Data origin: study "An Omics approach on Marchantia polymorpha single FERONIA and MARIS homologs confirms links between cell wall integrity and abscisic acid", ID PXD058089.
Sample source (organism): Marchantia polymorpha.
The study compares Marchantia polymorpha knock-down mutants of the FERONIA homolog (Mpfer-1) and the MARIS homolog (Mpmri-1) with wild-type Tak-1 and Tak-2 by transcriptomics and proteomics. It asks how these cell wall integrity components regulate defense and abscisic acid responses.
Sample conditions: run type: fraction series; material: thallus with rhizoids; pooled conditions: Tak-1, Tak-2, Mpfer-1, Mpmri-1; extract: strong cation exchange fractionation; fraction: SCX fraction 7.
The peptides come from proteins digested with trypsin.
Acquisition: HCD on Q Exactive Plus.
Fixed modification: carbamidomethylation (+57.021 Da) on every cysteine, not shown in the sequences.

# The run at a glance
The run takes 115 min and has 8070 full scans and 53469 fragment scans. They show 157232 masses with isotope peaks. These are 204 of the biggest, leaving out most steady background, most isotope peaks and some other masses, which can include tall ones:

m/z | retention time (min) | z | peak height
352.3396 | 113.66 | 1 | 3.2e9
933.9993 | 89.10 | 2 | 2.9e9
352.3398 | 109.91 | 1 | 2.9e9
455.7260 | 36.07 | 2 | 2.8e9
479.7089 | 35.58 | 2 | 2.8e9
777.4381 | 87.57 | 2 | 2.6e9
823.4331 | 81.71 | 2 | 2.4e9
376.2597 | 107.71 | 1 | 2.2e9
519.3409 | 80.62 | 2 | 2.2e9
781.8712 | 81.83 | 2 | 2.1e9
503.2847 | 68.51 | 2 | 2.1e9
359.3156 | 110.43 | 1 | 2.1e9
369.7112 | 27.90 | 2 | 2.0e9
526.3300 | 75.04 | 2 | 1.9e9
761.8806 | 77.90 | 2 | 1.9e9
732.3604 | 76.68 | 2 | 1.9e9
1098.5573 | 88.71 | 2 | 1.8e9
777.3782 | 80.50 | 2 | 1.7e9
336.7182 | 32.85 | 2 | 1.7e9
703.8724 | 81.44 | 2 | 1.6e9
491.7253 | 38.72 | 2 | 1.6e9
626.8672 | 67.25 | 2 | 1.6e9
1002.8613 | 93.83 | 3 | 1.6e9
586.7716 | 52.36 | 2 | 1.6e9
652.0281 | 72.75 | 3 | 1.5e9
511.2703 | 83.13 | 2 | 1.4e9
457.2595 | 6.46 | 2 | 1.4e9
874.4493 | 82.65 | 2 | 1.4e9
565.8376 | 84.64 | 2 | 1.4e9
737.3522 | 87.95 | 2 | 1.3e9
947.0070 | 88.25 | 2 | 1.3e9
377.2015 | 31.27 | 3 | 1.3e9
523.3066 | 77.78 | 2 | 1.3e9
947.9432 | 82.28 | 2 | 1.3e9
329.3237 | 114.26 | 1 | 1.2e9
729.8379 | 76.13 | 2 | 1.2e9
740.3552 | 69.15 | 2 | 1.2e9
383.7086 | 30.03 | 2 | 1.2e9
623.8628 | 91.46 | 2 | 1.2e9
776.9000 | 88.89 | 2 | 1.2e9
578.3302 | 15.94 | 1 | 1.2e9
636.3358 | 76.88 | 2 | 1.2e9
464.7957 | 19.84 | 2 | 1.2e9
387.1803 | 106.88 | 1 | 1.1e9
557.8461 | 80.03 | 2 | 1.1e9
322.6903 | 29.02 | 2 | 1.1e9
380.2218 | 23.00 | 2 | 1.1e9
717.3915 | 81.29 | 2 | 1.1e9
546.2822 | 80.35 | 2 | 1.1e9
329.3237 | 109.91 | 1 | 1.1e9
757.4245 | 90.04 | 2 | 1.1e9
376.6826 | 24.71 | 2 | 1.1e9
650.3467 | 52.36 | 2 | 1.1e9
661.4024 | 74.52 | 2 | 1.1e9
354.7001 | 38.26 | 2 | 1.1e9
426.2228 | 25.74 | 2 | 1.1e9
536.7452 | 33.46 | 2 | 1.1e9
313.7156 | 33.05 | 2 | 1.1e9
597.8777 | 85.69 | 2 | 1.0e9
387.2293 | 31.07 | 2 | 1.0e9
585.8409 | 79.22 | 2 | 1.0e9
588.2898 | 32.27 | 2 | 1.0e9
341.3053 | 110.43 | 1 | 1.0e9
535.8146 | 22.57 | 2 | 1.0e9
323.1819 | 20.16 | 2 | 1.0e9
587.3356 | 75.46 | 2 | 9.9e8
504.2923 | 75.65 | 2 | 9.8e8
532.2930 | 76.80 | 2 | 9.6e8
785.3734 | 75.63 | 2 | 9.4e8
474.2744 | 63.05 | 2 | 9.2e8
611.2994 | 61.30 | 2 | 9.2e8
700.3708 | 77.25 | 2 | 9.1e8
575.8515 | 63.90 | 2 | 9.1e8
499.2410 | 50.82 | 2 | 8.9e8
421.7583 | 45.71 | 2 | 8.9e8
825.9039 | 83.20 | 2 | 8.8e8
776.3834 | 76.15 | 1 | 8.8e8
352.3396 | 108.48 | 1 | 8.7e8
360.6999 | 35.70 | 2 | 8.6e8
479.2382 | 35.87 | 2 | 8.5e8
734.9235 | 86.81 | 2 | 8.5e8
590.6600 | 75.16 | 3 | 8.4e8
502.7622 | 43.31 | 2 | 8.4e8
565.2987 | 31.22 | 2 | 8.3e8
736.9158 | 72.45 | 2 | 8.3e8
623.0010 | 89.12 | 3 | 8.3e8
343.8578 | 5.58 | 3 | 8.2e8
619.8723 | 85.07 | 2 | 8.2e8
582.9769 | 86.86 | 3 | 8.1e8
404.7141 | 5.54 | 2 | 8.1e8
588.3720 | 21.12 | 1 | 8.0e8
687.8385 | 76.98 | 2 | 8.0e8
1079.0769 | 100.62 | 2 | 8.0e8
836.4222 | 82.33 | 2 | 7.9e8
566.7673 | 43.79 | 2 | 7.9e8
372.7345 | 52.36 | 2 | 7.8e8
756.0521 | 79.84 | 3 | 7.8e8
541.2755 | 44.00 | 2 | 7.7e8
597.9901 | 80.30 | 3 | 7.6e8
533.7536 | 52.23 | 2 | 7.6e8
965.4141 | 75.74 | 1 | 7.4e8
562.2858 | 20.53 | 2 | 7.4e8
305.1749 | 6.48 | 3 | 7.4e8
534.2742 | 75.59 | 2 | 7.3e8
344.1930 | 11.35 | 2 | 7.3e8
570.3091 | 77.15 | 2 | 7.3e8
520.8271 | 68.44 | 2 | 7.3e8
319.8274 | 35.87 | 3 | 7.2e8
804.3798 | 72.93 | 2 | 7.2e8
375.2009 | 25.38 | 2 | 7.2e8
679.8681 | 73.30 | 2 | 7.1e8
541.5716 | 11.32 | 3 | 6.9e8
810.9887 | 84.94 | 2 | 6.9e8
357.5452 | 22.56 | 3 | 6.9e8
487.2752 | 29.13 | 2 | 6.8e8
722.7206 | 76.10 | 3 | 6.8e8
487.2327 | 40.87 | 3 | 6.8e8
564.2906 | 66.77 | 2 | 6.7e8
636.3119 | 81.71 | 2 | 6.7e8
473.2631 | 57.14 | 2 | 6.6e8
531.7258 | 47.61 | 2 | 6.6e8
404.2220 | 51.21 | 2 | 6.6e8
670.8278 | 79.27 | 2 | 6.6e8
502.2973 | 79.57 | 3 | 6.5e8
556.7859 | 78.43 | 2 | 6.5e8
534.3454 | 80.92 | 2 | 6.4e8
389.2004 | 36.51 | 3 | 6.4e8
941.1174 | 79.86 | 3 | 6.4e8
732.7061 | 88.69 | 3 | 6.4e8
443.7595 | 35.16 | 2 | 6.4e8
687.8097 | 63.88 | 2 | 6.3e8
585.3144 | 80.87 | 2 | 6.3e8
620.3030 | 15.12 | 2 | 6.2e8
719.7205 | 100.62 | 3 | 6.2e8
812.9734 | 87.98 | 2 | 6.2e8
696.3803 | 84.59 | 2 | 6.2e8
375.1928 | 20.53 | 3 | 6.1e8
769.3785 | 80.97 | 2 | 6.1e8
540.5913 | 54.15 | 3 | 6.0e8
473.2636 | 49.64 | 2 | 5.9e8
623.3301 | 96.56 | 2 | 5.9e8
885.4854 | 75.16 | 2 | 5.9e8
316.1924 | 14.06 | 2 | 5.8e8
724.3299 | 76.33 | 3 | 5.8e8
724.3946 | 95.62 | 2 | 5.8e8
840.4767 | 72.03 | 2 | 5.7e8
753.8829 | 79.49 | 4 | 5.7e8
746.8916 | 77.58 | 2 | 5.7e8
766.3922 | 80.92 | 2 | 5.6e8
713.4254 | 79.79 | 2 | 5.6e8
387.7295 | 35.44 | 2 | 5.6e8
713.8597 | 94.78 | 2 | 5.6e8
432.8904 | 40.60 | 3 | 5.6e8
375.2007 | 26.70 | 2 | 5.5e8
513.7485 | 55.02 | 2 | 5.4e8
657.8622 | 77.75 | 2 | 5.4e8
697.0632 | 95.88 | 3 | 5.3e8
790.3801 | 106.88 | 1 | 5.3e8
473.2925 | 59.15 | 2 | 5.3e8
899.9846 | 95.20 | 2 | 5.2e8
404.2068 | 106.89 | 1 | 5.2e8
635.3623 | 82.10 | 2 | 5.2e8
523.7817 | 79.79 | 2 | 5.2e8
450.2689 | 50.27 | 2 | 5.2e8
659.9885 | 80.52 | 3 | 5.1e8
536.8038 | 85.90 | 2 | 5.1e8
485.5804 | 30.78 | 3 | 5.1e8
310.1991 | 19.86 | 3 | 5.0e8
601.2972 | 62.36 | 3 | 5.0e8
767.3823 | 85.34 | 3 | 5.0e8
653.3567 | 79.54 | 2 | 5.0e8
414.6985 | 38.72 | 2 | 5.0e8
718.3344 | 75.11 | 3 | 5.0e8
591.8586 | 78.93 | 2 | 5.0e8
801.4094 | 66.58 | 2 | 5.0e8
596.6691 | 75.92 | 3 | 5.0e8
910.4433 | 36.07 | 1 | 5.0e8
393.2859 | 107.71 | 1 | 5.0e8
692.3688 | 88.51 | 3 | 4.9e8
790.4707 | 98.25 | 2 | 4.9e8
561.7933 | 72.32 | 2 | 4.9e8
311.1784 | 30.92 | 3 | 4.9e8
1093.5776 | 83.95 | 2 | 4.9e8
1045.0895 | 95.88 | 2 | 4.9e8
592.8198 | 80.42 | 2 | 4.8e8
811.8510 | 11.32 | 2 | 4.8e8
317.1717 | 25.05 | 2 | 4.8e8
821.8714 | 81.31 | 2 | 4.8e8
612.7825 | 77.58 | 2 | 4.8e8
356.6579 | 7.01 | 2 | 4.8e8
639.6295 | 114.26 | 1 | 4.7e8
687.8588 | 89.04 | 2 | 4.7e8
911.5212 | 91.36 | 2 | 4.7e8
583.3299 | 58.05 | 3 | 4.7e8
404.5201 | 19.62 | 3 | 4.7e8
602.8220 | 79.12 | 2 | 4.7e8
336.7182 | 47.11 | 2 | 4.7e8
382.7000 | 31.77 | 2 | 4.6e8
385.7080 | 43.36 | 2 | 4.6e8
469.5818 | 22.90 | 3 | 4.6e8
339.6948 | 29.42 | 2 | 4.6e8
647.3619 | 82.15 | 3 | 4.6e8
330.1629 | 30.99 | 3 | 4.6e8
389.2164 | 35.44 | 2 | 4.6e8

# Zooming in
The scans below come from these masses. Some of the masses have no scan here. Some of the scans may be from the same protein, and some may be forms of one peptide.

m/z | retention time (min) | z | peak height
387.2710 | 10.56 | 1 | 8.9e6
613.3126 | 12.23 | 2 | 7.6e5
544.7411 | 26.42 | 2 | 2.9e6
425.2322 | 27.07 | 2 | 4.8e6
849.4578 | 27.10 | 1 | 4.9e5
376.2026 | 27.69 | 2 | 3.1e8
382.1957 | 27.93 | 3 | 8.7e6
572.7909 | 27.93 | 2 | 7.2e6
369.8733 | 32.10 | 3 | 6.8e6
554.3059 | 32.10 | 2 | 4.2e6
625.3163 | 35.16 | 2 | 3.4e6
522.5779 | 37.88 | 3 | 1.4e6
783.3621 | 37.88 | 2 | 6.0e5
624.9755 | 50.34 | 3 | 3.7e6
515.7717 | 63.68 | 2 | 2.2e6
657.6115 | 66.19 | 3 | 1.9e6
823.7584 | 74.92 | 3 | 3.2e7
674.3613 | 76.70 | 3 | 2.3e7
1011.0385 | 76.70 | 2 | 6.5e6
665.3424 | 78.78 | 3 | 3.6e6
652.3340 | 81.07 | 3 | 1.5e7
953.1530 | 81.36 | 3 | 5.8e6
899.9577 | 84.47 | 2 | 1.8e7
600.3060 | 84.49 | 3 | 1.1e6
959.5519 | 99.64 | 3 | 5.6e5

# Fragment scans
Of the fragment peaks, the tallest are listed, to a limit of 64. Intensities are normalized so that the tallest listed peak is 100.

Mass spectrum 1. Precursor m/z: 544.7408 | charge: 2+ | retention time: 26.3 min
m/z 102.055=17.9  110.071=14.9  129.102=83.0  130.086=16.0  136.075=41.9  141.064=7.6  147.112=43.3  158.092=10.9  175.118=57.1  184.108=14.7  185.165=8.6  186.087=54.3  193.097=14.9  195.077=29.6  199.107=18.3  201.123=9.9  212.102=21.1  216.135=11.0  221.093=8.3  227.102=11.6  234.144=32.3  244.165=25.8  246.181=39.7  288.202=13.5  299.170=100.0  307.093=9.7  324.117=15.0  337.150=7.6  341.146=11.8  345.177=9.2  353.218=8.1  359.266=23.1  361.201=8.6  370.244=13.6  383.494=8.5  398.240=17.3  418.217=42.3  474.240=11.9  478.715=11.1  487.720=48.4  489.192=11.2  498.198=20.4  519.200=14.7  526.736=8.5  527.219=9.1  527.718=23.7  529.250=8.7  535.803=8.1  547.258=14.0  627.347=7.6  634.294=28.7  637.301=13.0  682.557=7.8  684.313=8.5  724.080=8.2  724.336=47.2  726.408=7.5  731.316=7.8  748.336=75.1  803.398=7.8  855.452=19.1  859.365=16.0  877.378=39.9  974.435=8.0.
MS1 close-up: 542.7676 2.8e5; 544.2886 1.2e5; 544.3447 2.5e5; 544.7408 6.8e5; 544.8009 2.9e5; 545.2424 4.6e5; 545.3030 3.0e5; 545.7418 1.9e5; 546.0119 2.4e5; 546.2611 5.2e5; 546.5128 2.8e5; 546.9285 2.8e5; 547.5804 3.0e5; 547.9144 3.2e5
Peptide candidates:
1. NPENSEGWR	99%
Protein: Uncharacterized protein (AXG93_885s1090, A0A176WCY1)
Assignments:
| m/z | ion |
|---|---|
| 102.06 | imm. E |
| 158.09 | y1-17 |
| 175.12 | y1 |
| 184.11 | a2 |
| 195.08 | b2-17 |
| 212.10 | b2 |
| 324.12 | b3-17 |
| 341.15 | b3 |
| 361.20 | y2 |
| 418.22 | y3 |
| 478.72 | y8-18(2+) |
| 487.72 | y8(2+) |
| 529.25 | y4-18 |
| 547.26 | y4 |
| 634.29 | y5 |
| 731.32 | y6-17 |
| 748.34 | y6 |
| 859.37 | y7-18 |
| 877.38 | y7 |
| 974.44 | y8 |

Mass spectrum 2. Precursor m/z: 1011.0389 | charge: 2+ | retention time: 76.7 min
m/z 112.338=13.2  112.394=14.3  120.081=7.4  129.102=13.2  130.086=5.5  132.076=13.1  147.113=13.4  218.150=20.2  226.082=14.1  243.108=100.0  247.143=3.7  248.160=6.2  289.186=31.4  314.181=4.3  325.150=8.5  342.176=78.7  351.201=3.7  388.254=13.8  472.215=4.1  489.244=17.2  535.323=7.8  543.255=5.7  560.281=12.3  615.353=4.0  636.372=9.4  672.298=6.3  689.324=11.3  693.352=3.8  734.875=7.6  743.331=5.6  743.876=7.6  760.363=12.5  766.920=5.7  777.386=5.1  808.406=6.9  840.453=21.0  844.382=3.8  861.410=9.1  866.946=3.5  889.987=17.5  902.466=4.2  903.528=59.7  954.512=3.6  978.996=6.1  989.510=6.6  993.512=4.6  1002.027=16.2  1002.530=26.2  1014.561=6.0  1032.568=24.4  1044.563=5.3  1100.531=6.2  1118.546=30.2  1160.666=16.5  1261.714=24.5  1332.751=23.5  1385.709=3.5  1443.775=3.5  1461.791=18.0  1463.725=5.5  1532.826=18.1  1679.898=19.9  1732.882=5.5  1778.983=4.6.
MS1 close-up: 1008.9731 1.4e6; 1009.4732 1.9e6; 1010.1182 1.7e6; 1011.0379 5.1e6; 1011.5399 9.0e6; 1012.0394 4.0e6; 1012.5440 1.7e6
Peptide candidates:
1. NQVFAEATKEPGLTFVAAK	99%
Protein: Peptidase A1 domain-containing protein (Mp_4g21390, A0AAF6BCA3)
Assignments:
| m/z | ion |
|---|---|
| 120.08 | imm. F |
| 129.10 | y1-18 |
| 130.09 | y1-17 |
| 147.11 | y1 |
| 218.15 | y2 |
| 226.08 | b2-17 |
| 243.11 | b2 |
| 247.14 | VF internal |
| 289.19 | y3 |
| 314.18 | a3 |
| 325.15 | b3-17 |
| 342.18 | b3 |
| 388.25 | y4 |
| 472.22 | b4-17 |
| 489.24 | b4 |
| 535.32 | y5 |
| 543.26 | b5-17 |
| 560.28 | b5 |
| 615.35 | PGLTFV internal |
| 636.37 | y6 |
| 672.30 | b6-17 |
| 689.32 | b6 |
| 693.35 | b13(2+) |
| 734.88 | b14-18(2+) |
| 743.33 | b7-17 |
| 743.88 | b14(2+) |
| 760.36 | b7 |
| 766.92 | y15(2+) |
| 808.41 | b15-18(2+) |
| 840.45 | y16(2+) |
| 844.38 | b8-17 |
| 861.41 | b8 |
| 866.95 | b16(2+) |
| 889.99 | y17(2+) |
| 902.47 | b17(2+) |
| 903.53 | y9 |
| 989.51 | b9 |
| 1002.03 | precursor-18(2+) |
| 1002.53 | precursor-17(2+) |
| 1014.56 | y10-18 |
| 1032.57 | y10 |
| 1100.53 | b10-18 |
| 1118.55 | b10 |
| 1160.67 | y11 |
| 1261.71 | y12 |
| 1332.75 | y13 |
| 1385.71 | b13 |
| 1443.78 | y14-18 |
| 1461.79 | y14 |
| 1532.83 | y15 |
| 1679.90 | y16 |
| 1732.88 | b16 |

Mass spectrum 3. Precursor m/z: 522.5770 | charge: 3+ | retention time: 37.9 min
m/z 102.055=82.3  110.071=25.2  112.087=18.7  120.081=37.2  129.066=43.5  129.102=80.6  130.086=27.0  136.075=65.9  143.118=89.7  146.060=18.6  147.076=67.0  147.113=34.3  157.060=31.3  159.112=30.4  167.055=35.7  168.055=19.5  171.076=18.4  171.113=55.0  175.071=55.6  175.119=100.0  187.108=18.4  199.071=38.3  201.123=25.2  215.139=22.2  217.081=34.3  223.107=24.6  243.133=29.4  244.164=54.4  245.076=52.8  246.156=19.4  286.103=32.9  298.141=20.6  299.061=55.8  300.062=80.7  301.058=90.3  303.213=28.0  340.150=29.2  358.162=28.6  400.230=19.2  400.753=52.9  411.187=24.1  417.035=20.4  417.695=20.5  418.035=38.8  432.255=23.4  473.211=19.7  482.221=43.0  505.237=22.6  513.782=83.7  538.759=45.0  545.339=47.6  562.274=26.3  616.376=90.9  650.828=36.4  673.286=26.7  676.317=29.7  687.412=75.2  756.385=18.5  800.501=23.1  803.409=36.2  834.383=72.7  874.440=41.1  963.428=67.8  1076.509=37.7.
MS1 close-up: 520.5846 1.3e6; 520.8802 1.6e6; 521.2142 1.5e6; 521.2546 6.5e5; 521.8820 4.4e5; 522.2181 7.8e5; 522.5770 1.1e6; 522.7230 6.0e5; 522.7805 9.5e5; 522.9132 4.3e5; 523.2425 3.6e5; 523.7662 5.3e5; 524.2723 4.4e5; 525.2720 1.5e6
Peptide candidates:
1. SSESVLEGTNSYHR	99%
Protein: Uncharacterized protein (AXG93_4170s1140, A0A176VMM4)
Assignments:
| m/z | ion |
|---|---|
| 102.06 | imm. E |
| 110.07 | imm. H |
| 112.09 | imm. R-17 |
| 136.08 | imm. Y |
| 147.08 | a2 |
| 157.06 | b2-18 |
| 175.07 | b2 |
| 175.12 | y1 |
| 286.10 | b3-18 |
| 417.70 | y7(2+) |
| 473.21 | y8-18(2+) |
| 482.22 | y8(2+) |
| 538.76 | y9(2+) |
| 562.27 | y4 |
| 676.32 | y5 |
| 834.38 | y7 |
| 963.43 | y8 |
| 1076.51 | y9 |

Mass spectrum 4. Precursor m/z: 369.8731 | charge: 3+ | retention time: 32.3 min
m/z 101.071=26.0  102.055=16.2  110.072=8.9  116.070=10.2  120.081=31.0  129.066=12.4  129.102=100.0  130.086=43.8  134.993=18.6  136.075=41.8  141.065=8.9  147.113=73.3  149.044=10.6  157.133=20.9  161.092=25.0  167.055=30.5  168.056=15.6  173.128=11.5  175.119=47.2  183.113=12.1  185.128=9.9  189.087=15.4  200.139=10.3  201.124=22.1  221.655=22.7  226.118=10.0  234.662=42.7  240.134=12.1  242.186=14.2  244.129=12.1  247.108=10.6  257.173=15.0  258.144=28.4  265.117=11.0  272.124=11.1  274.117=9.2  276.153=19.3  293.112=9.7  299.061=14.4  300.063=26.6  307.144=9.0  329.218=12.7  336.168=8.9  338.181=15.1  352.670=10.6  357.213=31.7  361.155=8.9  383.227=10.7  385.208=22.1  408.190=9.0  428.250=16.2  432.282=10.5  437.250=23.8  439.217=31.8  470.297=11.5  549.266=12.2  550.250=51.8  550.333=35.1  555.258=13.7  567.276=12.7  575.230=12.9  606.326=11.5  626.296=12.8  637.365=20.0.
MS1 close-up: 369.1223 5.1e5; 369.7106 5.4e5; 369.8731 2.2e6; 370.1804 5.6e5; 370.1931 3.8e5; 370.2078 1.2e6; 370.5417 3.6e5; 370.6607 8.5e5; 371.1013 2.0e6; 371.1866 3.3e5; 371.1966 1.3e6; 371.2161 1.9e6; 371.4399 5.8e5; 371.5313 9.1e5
Peptide candidates:
1. LKDIAQYEK	99%
Protein: Probable N-acetyl-gamma-glutamyl-phosphate reductase, chloroplastic (Mp_1g08140, A0AAF6AMU5)
Assignments:
| m/z | ion |
|---|---|
| 101.07 | imm. Q |
| 102.06 | imm. E |
| 129.10 | y1-18 |
| 130.09 | y1-17 |
| 136.08 | imm. Y |
| 147.11 | y1 |
| 242.19 | b2 |
| 258.14 | y2-18 |
| 276.15 | y2 |
| 329.22 | a3 |
| 357.21 | b3 |
| 428.25 | KDIA internal |
| 439.22 | y3 |
| 470.30 | b4 |
| 549.27 | y4-18 |
| 550.25 | y4-17 |
| 567.28 | y4 |

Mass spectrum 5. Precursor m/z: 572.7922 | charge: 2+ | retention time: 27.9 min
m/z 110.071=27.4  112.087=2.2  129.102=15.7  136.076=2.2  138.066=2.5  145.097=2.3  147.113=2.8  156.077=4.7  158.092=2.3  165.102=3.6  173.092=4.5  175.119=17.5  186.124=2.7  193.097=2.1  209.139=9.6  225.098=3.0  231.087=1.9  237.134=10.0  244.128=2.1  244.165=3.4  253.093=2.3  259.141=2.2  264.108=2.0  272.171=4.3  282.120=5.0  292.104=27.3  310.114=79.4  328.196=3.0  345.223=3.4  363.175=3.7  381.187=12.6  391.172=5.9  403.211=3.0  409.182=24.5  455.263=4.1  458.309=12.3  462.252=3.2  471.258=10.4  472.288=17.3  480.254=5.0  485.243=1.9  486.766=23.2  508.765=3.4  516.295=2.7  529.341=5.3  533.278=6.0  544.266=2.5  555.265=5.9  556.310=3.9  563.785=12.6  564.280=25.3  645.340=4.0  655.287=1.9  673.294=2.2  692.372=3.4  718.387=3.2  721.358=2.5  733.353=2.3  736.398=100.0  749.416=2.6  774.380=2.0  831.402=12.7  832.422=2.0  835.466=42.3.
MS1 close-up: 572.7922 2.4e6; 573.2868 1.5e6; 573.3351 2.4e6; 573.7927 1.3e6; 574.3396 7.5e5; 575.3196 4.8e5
Peptide candidates:
1. GDHVYTPVTR	99%
Protein: Peptidase A1 domain-containing protein (Mp_4g21390, A0AAF6BCA3)
Assignments:
| m/z | ion |
|---|---|
| 110.07 | imm. H |
| 112.09 | imm. R-17 |
| 136.08 | imm. Y |
| 158.09 | y1-17 |
| 175.12 | y1 |
| 209.14 | HV-28 internal |
| 225.10 | DH-28 internal |
| 237.13 | HV internal |
| 253.09 | DH internal |
| 259.14 | y2-17 |
| 282.12 | a3 |
| 292.10 | b3-18 |
| 310.11 | b3 |
| 381.19 | a4 |
| 391.17 | b4-18 |
| 409.18 | b4 |
| 455.26 | y4-17 |
| 472.29 | y4 |
| 486.77 | y8(2+) |
| 556.31 | y5-17 |
| 563.79 | precursor-18(2+) |
| 564.28 | precursor-17(2+) |
| 655.29 | b6-18 |
| 673.29 | b6 |
| 718.39 | y6-18 |
| 736.40 | y6 |
| 835.47 | y7 |

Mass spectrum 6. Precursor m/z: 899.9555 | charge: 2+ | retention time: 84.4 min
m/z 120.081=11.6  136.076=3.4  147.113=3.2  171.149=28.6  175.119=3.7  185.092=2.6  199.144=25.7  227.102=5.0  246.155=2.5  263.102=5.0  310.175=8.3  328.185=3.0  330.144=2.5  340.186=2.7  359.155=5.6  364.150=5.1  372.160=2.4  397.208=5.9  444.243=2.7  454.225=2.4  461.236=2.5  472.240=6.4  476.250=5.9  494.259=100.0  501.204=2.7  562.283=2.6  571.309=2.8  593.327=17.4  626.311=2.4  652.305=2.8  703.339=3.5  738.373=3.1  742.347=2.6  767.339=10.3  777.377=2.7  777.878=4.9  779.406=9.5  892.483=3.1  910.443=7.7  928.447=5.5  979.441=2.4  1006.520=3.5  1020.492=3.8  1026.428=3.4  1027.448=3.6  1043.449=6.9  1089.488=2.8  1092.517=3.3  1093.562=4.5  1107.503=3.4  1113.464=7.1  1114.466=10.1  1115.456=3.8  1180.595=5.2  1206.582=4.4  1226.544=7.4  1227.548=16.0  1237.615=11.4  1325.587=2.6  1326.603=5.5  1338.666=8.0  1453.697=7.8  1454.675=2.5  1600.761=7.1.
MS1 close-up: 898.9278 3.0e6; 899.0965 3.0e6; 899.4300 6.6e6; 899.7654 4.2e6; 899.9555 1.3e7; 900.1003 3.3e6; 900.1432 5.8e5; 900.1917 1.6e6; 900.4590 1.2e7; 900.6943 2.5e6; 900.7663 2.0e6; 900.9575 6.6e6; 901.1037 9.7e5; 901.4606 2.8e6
Peptide candidates:
1. VVFDTGSSNLWVPSYK	99%
Protein: Peptidase A1 domain-containing protein (Mp_4g21390, A0AAF6BCA3)
Assignments:
| m/z | ion |
|---|---|
| 120.08 | imm. F |
| 136.08 | imm. Y |
| 147.11 | y1 |
| 171.15 | a2 |
| 185.09 | PS internal |
| 199.14 | b2 |
| 263.10 | FD internal |
| 310.18 | y2 |
| 364.15 | FDT internal |
| 397.21 | y3 |
| 461.24 | b4 |
| 476.25 | y4-18 |
| 494.26 | y4 |
| 562.28 | b5 |
| 593.33 | y5 |
| 779.41 | y6 |
| 892.48 | y7 |
| 1006.52 | y8 |
| 1020.49 | b10 |
| 1093.56 | y9 |
| 1180.60 | y10 |
| 1206.58 | b11 |
| 1237.62 | y11 |
| 1338.67 | y12 |
| 1453.70 | y13 |
| 1600.76 | y14 |
Apparently also in the isolation window: SGVDLVLSCVDNYEAR (2+), giving y1 175.12, y2 246.16, b4 359.16, b5 472.24, b6 571.31, y5 652.31, y8 1026.43, y9 1113.46, y10 1226.54

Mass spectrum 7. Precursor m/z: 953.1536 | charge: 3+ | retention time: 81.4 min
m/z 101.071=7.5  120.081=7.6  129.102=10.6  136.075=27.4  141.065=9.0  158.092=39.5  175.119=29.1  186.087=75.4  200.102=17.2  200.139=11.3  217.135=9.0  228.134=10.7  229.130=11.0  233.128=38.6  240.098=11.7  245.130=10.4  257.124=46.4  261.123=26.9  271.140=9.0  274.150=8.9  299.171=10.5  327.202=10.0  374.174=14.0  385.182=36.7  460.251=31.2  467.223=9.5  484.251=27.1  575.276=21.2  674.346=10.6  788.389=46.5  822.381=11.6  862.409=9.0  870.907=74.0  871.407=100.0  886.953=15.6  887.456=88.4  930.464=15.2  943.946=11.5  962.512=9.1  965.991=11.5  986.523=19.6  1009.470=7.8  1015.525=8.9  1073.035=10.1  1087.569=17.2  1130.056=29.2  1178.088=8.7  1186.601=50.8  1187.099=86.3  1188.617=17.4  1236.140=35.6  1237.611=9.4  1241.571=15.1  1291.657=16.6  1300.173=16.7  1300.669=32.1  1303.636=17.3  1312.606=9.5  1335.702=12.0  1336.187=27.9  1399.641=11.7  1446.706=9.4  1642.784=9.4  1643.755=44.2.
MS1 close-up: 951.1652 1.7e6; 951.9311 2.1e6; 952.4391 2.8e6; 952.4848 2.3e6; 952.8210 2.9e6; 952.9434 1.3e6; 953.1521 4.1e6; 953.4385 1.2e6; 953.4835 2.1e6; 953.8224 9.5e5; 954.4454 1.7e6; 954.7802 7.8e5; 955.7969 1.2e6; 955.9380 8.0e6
Peptide candidates: not identified

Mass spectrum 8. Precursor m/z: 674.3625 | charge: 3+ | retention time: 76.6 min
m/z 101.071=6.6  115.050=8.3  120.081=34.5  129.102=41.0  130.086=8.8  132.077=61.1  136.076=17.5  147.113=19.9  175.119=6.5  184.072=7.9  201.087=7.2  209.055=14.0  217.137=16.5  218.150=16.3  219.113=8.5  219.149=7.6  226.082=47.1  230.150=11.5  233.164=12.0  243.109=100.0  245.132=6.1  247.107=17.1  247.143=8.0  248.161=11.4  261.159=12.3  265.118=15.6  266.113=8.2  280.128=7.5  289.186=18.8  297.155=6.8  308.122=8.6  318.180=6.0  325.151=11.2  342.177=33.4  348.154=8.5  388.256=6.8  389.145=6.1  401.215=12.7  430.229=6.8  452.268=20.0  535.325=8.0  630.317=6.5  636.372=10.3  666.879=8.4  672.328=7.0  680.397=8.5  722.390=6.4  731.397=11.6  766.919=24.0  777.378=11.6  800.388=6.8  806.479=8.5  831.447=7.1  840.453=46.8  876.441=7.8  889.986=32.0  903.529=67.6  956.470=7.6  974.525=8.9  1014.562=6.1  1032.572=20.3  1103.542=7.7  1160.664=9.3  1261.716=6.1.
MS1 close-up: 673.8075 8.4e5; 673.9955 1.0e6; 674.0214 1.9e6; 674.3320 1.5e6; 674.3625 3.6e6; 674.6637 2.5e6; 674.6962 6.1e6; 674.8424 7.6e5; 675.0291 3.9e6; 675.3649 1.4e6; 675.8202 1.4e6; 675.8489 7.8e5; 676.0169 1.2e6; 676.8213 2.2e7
Same neutral mass as scan 2, at another charge and at about the same time. The peaks in common include scan 2's y6, y9, y10, y11, y12, y15(2+), y16(2+) and y17(2+).
Peptide candidates:
1. NQVFAEATKEPGLTFVAAK	99%
Protein: Peptidase A1 domain-containing protein (Mp_4g21390, A0AAF6BCA3)
Assignments:
| m/z | ion |
|---|---|
| 101.07 | imm. Q |
| 120.08 | imm. F |
| 129.10 | y1-18 |
| 130.09 | y1-17 |
| 147.11 | y1 |
| 201.09 | AE internal |
| 218.15 | y2 |
| 219.11 | FA internal |
| 219.15 | VF-28 internal |
| 226.08 | b2-17 |
| 230.15 | TK internal |
| 243.11 | b2 |
| 247.14 | VF internal |
| 289.19 | y3 |
| 318.18 | VFA internal |
| 325.15 | b3-17 |
| 342.18 | b3 |
| 348.15 | FAE internal |
| 388.26 | y4 |
| 430.23 | EATK internal |
| 452.27 | y9(2+) |
| 535.33 | y5 |
| 636.37 | y6 |
| 666.88 | y13(2+) |
| 722.39 | y14-18(2+) |
| 731.40 | y14(2+) |
| 766.92 | y15(2+) |
| 806.48 | y8 |
| 831.45 | y16-18(2+) |
| 840.45 | y16(2+) |
| 889.99 | y17(2+) |
| 903.53 | y9 |
| 1014.56 | y10-18 |
| 1032.57 | y10 |
| 1160.66 | y11 |
| 1261.72 | y12 |

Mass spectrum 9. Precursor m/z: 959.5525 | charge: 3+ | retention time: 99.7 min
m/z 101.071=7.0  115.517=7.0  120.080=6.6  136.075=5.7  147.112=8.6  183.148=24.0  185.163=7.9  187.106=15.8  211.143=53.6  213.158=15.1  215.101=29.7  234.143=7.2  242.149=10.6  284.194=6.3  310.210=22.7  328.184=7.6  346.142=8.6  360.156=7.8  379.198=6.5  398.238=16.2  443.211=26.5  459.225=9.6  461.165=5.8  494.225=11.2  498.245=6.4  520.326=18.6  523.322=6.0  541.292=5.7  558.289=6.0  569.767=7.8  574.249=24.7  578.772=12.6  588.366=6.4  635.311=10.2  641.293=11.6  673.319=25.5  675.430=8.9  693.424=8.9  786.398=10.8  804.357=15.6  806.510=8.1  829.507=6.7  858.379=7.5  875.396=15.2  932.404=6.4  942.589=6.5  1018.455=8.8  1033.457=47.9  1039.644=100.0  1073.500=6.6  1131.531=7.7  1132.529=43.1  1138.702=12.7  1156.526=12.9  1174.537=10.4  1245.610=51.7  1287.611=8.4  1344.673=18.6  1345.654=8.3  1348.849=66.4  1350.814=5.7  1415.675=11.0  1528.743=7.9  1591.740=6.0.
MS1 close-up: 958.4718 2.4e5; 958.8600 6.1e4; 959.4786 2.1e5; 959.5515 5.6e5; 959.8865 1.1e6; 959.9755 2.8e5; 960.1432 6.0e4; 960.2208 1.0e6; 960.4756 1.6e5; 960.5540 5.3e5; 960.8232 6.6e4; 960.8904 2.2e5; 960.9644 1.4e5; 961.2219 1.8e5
Peptide candidates:
1. LVANPGCYPTTIQLPLVPLLQAGLISK	99%
Protein: Probable N-acetyl-gamma-glutamyl-phosphate reductase, chloroplastic (Mp_1g08140, A0AAF6AMU5)
Assignments:
| m/z | ion |
|---|---|
| 101.07 | imm. Q |
| 136.08 | imm. Y |
| 147.11 | y1 |
| 185.16 | a2 |
| 213.16 | b2 |
| 234.14 | y2 |
| 242.15 | AGL internal |
| 284.19 | b3 |
| 310.21 | PLV internal |
| 398.24 | b4 |
| 520.33 | y10(2+) |
| 523.32 | PLLQA internal |
| 541.29 | PTTIQ internal |
| 588.37 | y6 |
| 829.51 | y8 |
| 858.38 | b8-17 |
| 875.40 | b8 |
| 942.59 | y9 |
| 1039.64 | y10 |
| 1073.50 | b10 |
| 1138.70 | y11 |
| 1156.53 | b11-18 |
| 1174.54 | b11 |
| 1287.61 | b12 |
| 1348.85 | y13 |
| 1415.68 | b13 |

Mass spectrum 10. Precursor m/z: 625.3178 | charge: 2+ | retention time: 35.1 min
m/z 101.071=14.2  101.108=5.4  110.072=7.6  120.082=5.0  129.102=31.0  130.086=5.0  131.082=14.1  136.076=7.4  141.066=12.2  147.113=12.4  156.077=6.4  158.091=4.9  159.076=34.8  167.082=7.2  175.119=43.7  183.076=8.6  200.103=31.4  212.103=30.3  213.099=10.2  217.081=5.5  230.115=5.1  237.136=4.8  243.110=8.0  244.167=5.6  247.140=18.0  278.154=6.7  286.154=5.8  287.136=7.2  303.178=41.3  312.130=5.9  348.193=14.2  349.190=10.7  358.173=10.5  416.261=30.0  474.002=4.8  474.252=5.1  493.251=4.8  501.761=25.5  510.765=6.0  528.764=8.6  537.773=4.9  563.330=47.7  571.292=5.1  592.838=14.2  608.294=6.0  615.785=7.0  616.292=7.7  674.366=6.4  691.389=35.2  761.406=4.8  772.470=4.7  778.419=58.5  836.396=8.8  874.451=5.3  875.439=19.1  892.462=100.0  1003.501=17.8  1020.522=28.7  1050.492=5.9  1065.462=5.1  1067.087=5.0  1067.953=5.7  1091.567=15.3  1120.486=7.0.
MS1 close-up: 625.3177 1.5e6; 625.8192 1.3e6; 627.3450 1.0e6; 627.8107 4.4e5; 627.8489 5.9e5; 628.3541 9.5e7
Peptide candidates:
1. ASAQNSQFLQR	99%
Protein: Uncharacterized protein (AXG93_885s1090, A0A176WCY1)
Assignments:
| m/z | ion |
|---|---|
| 101.07 | imm. Q |
| 120.08 | imm. F |
| 131.08 | a2 |
| 141.07 | b2-18 |
| 158.09 | y1-17 |
| 159.08 | b2 |
| 175.12 | y1 |
| 200.10 | AQ internal |
| 212.10 | b3-18 |
| 230.12 | b3 |
| 243.11 | QN internal |
| 286.15 | y2-17 |
| 287.14 | SAQ internal |
| 303.18 | y2 |
| 358.17 | b4 |
| 416.26 | y3 |
| 501.76 | y8-18(2+) |
| 510.77 | y8(2+) |
| 537.77 | y9-17(2+) |
| 563.33 | y4 |
| 674.37 | y5-17 |
| 691.39 | y5 |
| 778.42 | y6 |
| 874.45 | y7-18 |
| 875.44 | y7-17 |
| 892.46 | y7 |
| 1003.50 | y8-17 |
| 1020.52 | y8 |
| 1091.57 | y9 |

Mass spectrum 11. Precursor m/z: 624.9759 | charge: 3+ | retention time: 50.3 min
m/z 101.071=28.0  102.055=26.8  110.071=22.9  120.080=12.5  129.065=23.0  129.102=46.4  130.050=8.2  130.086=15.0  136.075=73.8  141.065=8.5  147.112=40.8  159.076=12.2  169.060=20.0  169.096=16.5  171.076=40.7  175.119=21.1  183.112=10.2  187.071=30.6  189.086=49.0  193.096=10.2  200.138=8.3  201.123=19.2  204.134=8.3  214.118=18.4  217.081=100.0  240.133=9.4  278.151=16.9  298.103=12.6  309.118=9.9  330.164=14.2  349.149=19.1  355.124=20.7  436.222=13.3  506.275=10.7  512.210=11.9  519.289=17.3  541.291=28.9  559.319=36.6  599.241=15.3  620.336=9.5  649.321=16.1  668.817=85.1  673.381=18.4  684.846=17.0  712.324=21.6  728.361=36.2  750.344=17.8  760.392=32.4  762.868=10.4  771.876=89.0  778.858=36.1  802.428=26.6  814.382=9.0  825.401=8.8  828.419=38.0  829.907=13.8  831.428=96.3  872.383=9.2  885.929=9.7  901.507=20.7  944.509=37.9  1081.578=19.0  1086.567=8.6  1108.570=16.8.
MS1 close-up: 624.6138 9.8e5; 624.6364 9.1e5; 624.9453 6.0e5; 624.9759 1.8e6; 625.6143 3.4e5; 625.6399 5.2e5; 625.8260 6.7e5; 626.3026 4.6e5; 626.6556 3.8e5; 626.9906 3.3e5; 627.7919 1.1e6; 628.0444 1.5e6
Peptide candidates:
1. TDLSSASEHIASNPSTVR at M+1	99%
Protein: Uncharacterized protein (AXG93_4170s1140, A0A176VMM4)
Assignments:
| m/z | ion |
|---|---|
| 102.06 | imm. E |
| 110.07 | imm. H |
| 141.07 | SA-18 internal |
| 159.08 | SA internal |
| 175.12 | y1 |
| 183.11 | LS-18 internal |
| 189.09 | a2 |
| 201.12 | LS internal |
| 217.08 | b2 |
| 330.16 | b3 |
| 541.29 | y10(2+) |
| 559.32 | y5 |
| 649.32 | y12(2+) |
| 684.85 | y13(2+) |
| 728.36 | y14(2+) |
| 760.39 | y7 |
| 762.87 | y15-18(2+) |
| 771.88 | y15(2+) |
| 828.42 | y16(2+) |
| 831.43 | y8 |
| 885.93 | y17(2+) |
| 944.51 | y9 |
| 1081.58 | y10 |

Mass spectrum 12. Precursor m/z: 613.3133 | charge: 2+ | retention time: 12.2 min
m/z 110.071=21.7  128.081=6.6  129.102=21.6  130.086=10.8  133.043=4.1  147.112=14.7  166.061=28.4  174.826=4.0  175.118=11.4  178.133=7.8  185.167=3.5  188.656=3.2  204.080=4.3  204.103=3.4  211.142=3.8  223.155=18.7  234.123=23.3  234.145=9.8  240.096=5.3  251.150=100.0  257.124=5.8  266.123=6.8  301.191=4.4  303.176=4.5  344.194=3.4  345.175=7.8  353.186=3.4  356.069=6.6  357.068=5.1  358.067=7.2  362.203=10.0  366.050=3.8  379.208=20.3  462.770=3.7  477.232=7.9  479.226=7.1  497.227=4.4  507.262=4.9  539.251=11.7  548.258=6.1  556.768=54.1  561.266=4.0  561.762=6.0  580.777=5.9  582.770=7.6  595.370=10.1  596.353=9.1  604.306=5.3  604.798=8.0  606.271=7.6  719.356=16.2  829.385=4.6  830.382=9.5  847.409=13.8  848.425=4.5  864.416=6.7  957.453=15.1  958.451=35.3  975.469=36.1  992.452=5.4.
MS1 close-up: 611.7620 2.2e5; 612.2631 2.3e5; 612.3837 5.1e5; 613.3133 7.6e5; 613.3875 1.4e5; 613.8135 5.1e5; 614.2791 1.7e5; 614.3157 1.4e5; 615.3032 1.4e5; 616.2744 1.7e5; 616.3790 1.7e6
Peptide candidates:
1. LHQQLEDQSK	99%
Protein: Uncharacterized protein (AXG93_4170s1140, A0A176VMM4)
Assignments:
| m/z | ion |
|---|---|
| 110.07 | imm. H |
| 129.10 | y1-18 |
| 130.09 | y1-17 |
| 147.11 | y1 |
| 223.16 | a2 |
| 234.15 | y2 |
| 251.15 | b2 |
| 257.12 | QQ internal |
| 266.12 | HQ internal |
| 344.19 | y3-18 |
| 345.18 | y3-17 |
| 362.20 | y3 |
| 379.21 | b3 |
| 477.23 | y4 |
| 507.26 | b4 |
| 548.26 | y9-17(2+) |
| 556.77 | y9(2+) |
| 604.31 | precursor-18(2+) |
| 604.80 | precursor-17(2+) |
| 606.27 | y5 |
| 719.36 | y6 |
| 830.38 | y7-17 |
| 847.41 | y7 |
| 864.42 | b7 |
| 957.45 | y8-18 |
| 958.45 | y8-17 |
| 975.47 | y8 |

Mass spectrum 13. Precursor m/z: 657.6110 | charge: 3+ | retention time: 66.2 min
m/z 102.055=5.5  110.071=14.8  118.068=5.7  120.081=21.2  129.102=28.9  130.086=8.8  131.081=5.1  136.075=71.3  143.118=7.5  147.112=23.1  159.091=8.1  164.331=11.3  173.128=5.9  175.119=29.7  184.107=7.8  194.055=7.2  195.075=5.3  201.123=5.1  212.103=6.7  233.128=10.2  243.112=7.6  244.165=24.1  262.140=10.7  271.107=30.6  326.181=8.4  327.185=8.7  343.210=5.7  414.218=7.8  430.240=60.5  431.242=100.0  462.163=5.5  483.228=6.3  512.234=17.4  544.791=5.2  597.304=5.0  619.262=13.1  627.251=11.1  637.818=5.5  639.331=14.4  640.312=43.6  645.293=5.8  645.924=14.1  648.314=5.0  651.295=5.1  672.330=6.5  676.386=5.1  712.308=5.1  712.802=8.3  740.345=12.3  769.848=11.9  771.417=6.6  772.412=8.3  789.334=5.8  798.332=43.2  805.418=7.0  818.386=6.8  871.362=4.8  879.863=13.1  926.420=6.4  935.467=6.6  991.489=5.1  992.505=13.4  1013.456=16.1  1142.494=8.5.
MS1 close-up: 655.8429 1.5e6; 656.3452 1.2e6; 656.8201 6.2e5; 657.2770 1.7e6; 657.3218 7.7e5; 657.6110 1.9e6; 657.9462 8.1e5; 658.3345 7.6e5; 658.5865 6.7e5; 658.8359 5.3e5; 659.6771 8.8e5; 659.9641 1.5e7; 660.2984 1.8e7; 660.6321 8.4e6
Peptide candidates:
1. NPYGDGSHESWLDSYDK at M+1	99%
Protein: Uncharacterized protein (AXG93_885s1090, A0A176WCY1)
Assignments:
| m/z | ion |
|---|---|
| 102.06 | imm. E |
| 110.07 | imm. H |
| 129.10 | y1-18 |
| 130.09 | y1-17 |
| 136.08 | imm. Y |
| 147.11 | y1 |
| 159.09 | imm. W |
| 184.11 | a2 |
| 195.08 | b2-17 |
| 212.10 | b2 |
| 262.14 | y2 |
| 512.23 | y4 |
| 619.26 | y16(3+) |
| 712.31 | y12(2+) |
| 740.35 | y6 |
| 789.33 | y14-18(2+) |
| 798.33 | y14(2+) |
| 879.86 | y15(2+) |
| 926.42 | y7 |
| 1013.46 | y8 |
| 1142.49 | y9 |

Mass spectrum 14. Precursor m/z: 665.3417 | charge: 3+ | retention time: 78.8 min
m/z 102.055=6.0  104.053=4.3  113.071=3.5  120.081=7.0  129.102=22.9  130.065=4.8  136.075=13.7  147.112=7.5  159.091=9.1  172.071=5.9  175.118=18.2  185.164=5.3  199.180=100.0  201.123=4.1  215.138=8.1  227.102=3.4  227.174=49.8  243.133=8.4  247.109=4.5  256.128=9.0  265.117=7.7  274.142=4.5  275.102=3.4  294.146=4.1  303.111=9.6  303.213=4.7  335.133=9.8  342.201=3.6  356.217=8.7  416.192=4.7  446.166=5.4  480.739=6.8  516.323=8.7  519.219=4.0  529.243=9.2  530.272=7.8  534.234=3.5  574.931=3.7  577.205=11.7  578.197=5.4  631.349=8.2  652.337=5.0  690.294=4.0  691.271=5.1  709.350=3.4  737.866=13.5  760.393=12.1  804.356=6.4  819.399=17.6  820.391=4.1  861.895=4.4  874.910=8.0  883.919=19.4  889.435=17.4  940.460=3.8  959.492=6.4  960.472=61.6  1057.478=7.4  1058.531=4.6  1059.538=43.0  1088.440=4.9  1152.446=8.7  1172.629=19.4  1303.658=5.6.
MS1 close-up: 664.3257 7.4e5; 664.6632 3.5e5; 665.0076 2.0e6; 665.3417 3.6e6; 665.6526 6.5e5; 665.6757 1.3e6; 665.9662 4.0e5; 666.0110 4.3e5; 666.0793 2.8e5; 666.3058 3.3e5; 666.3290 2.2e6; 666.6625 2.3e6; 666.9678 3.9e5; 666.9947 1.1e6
Peptide candidates: no confident match

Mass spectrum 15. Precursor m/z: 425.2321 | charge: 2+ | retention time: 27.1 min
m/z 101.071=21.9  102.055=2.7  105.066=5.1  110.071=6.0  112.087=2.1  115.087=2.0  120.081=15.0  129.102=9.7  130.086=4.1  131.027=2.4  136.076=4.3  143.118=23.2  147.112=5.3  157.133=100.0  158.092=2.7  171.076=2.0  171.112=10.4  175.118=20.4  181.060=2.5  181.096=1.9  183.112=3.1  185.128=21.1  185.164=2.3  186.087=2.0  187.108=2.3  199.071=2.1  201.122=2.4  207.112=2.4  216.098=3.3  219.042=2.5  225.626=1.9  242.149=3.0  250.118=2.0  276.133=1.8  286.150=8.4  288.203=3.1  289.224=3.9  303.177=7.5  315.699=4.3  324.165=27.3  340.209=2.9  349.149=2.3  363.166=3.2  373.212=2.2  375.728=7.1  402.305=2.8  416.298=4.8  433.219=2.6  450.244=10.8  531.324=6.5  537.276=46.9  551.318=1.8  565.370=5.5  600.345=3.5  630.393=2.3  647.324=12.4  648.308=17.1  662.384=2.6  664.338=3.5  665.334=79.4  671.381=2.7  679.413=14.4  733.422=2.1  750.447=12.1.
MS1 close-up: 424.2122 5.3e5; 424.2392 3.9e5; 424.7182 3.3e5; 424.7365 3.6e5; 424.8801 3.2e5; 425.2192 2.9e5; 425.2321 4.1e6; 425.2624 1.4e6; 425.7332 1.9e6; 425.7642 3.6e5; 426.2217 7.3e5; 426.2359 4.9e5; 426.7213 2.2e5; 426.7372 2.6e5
Peptide candidates:
1. AIQSFQR	99%
Protein: Uncharacterized protein (AXG93_885s1090, A0A176WCY1)
Assignments:
| m/z | ion |
|---|---|
| 101.07 | imm. Q |
| 112.09 | imm. R-17 |
| 120.08 | imm. F |
| 157.13 | a2 |
| 158.09 | y1-17 |
| 175.12 | y1 |
| 185.13 | b2 |
| 216.10 | QS internal |
| 242.15 | IQ internal |
| 276.13 | FQ internal |
| 286.15 | y2-17 |
| 303.18 | y2 |
| 324.17 | y5-18(2+) |
| 363.17 | QSF internal |
| 433.22 | y3-17 |
| 450.24 | y3 |
| 537.28 | y4 |
| 647.32 | y5-18 |
| 648.31 | y5-17 |
| 665.33 | y5 |

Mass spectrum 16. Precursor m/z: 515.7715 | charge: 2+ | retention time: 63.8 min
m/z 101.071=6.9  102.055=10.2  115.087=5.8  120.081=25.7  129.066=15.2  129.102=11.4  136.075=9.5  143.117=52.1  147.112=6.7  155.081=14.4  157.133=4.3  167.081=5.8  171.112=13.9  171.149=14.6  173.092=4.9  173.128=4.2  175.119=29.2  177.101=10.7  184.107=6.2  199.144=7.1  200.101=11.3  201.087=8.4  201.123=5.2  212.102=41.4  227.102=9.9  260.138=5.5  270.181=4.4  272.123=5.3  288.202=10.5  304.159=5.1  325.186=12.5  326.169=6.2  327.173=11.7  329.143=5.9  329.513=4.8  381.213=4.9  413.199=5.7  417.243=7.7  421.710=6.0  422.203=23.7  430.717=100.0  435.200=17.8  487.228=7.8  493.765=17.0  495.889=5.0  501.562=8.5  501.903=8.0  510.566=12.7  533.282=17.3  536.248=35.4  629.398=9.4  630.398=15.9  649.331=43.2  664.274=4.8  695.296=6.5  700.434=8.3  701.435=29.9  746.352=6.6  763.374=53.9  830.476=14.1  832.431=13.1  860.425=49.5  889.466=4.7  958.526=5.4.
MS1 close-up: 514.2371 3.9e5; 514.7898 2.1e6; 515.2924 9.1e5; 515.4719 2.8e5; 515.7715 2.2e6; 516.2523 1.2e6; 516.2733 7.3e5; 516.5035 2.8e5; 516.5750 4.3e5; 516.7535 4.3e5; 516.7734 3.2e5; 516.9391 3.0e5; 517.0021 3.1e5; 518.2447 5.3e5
Peptide candidates:
1. GLPNLTMER	99%
Protein: Fe2OG dioxygenase domain-containing protein (AXG93_4202s1100, A0A176WFT1)
Assignments:
| m/z | ion |
|---|---|
| 102.06 | imm. E |
| 143.12 | a2 |
| 171.11 | b2 |
| 175.12 | y1 |
| 184.11 | PN-28 internal |
| 212.10 | PN internal |
| 304.16 | y2 |
| 325.19 | LPN internal |
| 421.71 | y7-18(2+) |
| 422.20 | y7-17(2+) |
| 430.72 | y7(2+) |
| 435.20 | y3 |
| 536.25 | y4 |
| 649.33 | y5 |
| 746.35 | y6-17 |
| 763.37 | y6 |
| 860.43 | y7 |
Apparently also in the isolation window: AGAEALVELR (2+), giving b2 129.07, b3 200.10, y2 288.20, b4 329.14, y3 417.24, y5 629.40, y6 700.43

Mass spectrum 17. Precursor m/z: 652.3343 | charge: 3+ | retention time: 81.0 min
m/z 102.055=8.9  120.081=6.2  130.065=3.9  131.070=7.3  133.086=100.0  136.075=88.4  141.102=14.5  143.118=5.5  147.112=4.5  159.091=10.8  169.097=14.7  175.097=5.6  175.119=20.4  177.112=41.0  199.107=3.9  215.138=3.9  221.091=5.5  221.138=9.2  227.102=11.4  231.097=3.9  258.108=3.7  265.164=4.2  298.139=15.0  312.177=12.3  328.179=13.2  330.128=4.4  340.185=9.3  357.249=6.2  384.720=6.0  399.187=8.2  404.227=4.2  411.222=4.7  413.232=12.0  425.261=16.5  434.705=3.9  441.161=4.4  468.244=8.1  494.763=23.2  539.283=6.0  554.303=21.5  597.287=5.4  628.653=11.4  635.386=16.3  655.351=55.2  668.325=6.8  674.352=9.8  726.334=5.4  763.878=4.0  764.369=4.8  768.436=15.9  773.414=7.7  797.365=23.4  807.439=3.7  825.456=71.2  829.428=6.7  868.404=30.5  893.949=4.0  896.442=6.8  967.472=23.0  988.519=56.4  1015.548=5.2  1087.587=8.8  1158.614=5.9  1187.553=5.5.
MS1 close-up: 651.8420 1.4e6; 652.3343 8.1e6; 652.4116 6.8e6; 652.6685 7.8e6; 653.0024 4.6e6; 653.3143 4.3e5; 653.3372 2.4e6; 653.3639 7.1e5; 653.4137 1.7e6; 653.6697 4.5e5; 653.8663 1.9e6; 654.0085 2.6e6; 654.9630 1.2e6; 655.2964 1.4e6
Peptide candidates:
1. APELQEEAVYGLTELHR	95%
Protein: Probable N-acetyl-gamma-glutamyl-phosphate reductase, chloroplastic (Mp_1g08140, A0AAF6AMU5)
Assignments:
| m/z | ion |
|---|---|
| 102.06 | imm. E |
| 136.08 | imm. Y |
| 141.10 | a2 |
| 169.10 | b2 |
| 175.12 | y1 |
| 199.11 | PE-28 internal |
| 215.14 | LT internal |
| 221.09 | YG internal |
| 227.10 | PE internal |
| 231.10 | TE internal |
| 258.11 | QE internal |
| 298.14 | b3 |
| 312.18 | y2 |
| 328.18 | y5(2+) |
| 330.13 | EEA internal |
| 340.19 | PEL internal |
| 384.72 | y6(2+) |
| 404.23 | y7-18(2+) |
| 411.22 | b4 |
| 413.23 | y7(2+) |
| 425.26 | y3 |
| 468.24 | PELQ internal |
| 494.76 | y8(2+) |
| 539.28 | b5 |
| 554.30 | y4 |
| 597.29 | PELQE internal |
| 628.65 | y16(3+) |
| 655.35 | y5 |
| 668.33 | b6 |
| 726.33 | PELQEE internal |
| 763.88 | y13-18(2+) |
| 764.37 | y13-17(2+) |
| 768.44 | y6 |
| 797.37 | b7 |
| 807.44 | y7-18 |
| 825.46 | y7 |
| 829.43 | y14(2+) |
| 868.40 | b8 |
| 893.95 | y15(2+) |
| 967.47 | b9 |
| 988.52 | y8 |
| 1087.59 | y9 |
| 1158.61 | y10 |
| 1187.55 | b11 |

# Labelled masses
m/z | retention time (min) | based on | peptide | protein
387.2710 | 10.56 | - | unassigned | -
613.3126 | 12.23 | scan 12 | LHQQLEDQSK | Uncharacterized protein (A0A176VMM4)
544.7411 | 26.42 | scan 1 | NPENSEGWR | Uncharacterized protein (A0A176WCY1)
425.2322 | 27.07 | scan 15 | AIQSFQR | Uncharacterized protein (A0A176WCY1)
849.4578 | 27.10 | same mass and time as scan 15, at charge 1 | AIQSFQR | Uncharacterized protein (A0A176WCY1)
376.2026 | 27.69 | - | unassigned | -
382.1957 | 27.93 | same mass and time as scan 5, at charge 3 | GDHVYTPVTR | Peptidase A1 domain-containing protein (A0AAF6BCA3)
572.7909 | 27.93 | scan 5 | GDHVYTPVTR | Peptidase A1 domain-containing protein (A0AAF6BCA3)
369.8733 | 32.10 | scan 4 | LKDIAQYEK | Probable N-acetyl-gamma-glutamyl-phosphate reductase, chloroplastic (A0AAF6AMU5)
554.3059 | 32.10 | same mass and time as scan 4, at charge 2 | LKDIAQYEK | Probable N-acetyl-gamma-glutamyl-phosphate reductase, chloroplastic (A0AAF6AMU5)
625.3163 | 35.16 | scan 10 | ASAQNSQFLQR | Uncharacterized protein (A0A176WCY1)
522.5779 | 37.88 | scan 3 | SSESVLEGTNSYHR | Uncharacterized protein (A0A176VMM4)
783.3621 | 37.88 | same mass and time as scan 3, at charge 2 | SSESVLEGTNSYHR | Uncharacterized protein (A0A176VMM4)
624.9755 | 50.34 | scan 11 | TDLSSASEHIASNPSTVR at M+1 | Uncharacterized protein (A0A176VMM4)
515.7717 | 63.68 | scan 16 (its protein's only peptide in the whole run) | GLPNLTMER | Fe2OG dioxygenase domain-containing protein (A0A176WFT1) (rests on one peptide)
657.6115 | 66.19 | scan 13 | NPYGDGSHESWLDSYDK at M+1 | Uncharacterized protein (A0A176WCY1)
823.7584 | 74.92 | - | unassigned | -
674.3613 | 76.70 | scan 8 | NQVFAEATKEPGLTFVAAK | Peptidase A1 domain-containing protein (A0AAF6BCA3)
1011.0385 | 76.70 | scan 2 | NQVFAEATKEPGLTFVAAK | Peptidase A1 domain-containing protein (A0AAF6BCA3)
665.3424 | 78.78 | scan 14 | unassigned | -
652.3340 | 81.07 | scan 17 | APELQEEAVYGLTELHR | Probable N-acetyl-gamma-glutamyl-phosphate reductase, chloroplastic (A0AAF6AMU5)
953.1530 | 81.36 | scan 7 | unassigned | -
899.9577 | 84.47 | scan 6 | VVFDTGSSNLWVPSYK | Peptidase A1 domain-containing protein (A0AAF6BCA3)
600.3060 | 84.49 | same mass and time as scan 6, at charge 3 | VVFDTGSSNLWVPSYK | Peptidase A1 domain-containing protein (A0AAF6BCA3)
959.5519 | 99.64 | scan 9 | LVANPGCYPTTIQLPLVPLLQAGLISK | Probable N-acetyl-gamma-glutamyl-phosphate reductase, chloroplastic (A0AAF6AMU5)

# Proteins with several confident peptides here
- Scans 1, 10, 13 and 15: 4 peptides of Uncharacterized protein (AXG93_885s1090, A0A176WCY1). These scans cover residues 82-92, 436-452, 513-521 and 634-640 of its 753 residues.
- Scans 2, 5, 6 and 8: 3 peptides of Peptidase A1 domain-containing protein (Mp_4g21390, A0AAF6BCA3). These scans cover residues 97-112, 167-185 and 248-257 of its 506 residues.
- Scans 3, 11 and 12: 3 peptides of Uncharacterized protein (AXG93_4170s1140, A0A176VMM4). These scans cover residues 268-281, 448-465 and 485-494 of its 1257 residues.
- Scans 4, 9 and 17: 3 peptides of Probable N-acetyl-gamma-glutamyl-phosphate reductase, chloroplastic (Mp_1g08140, A0AAF6AMU5). These scans cover residues 171-179, 187-203 and 211-237 of its 413 residues.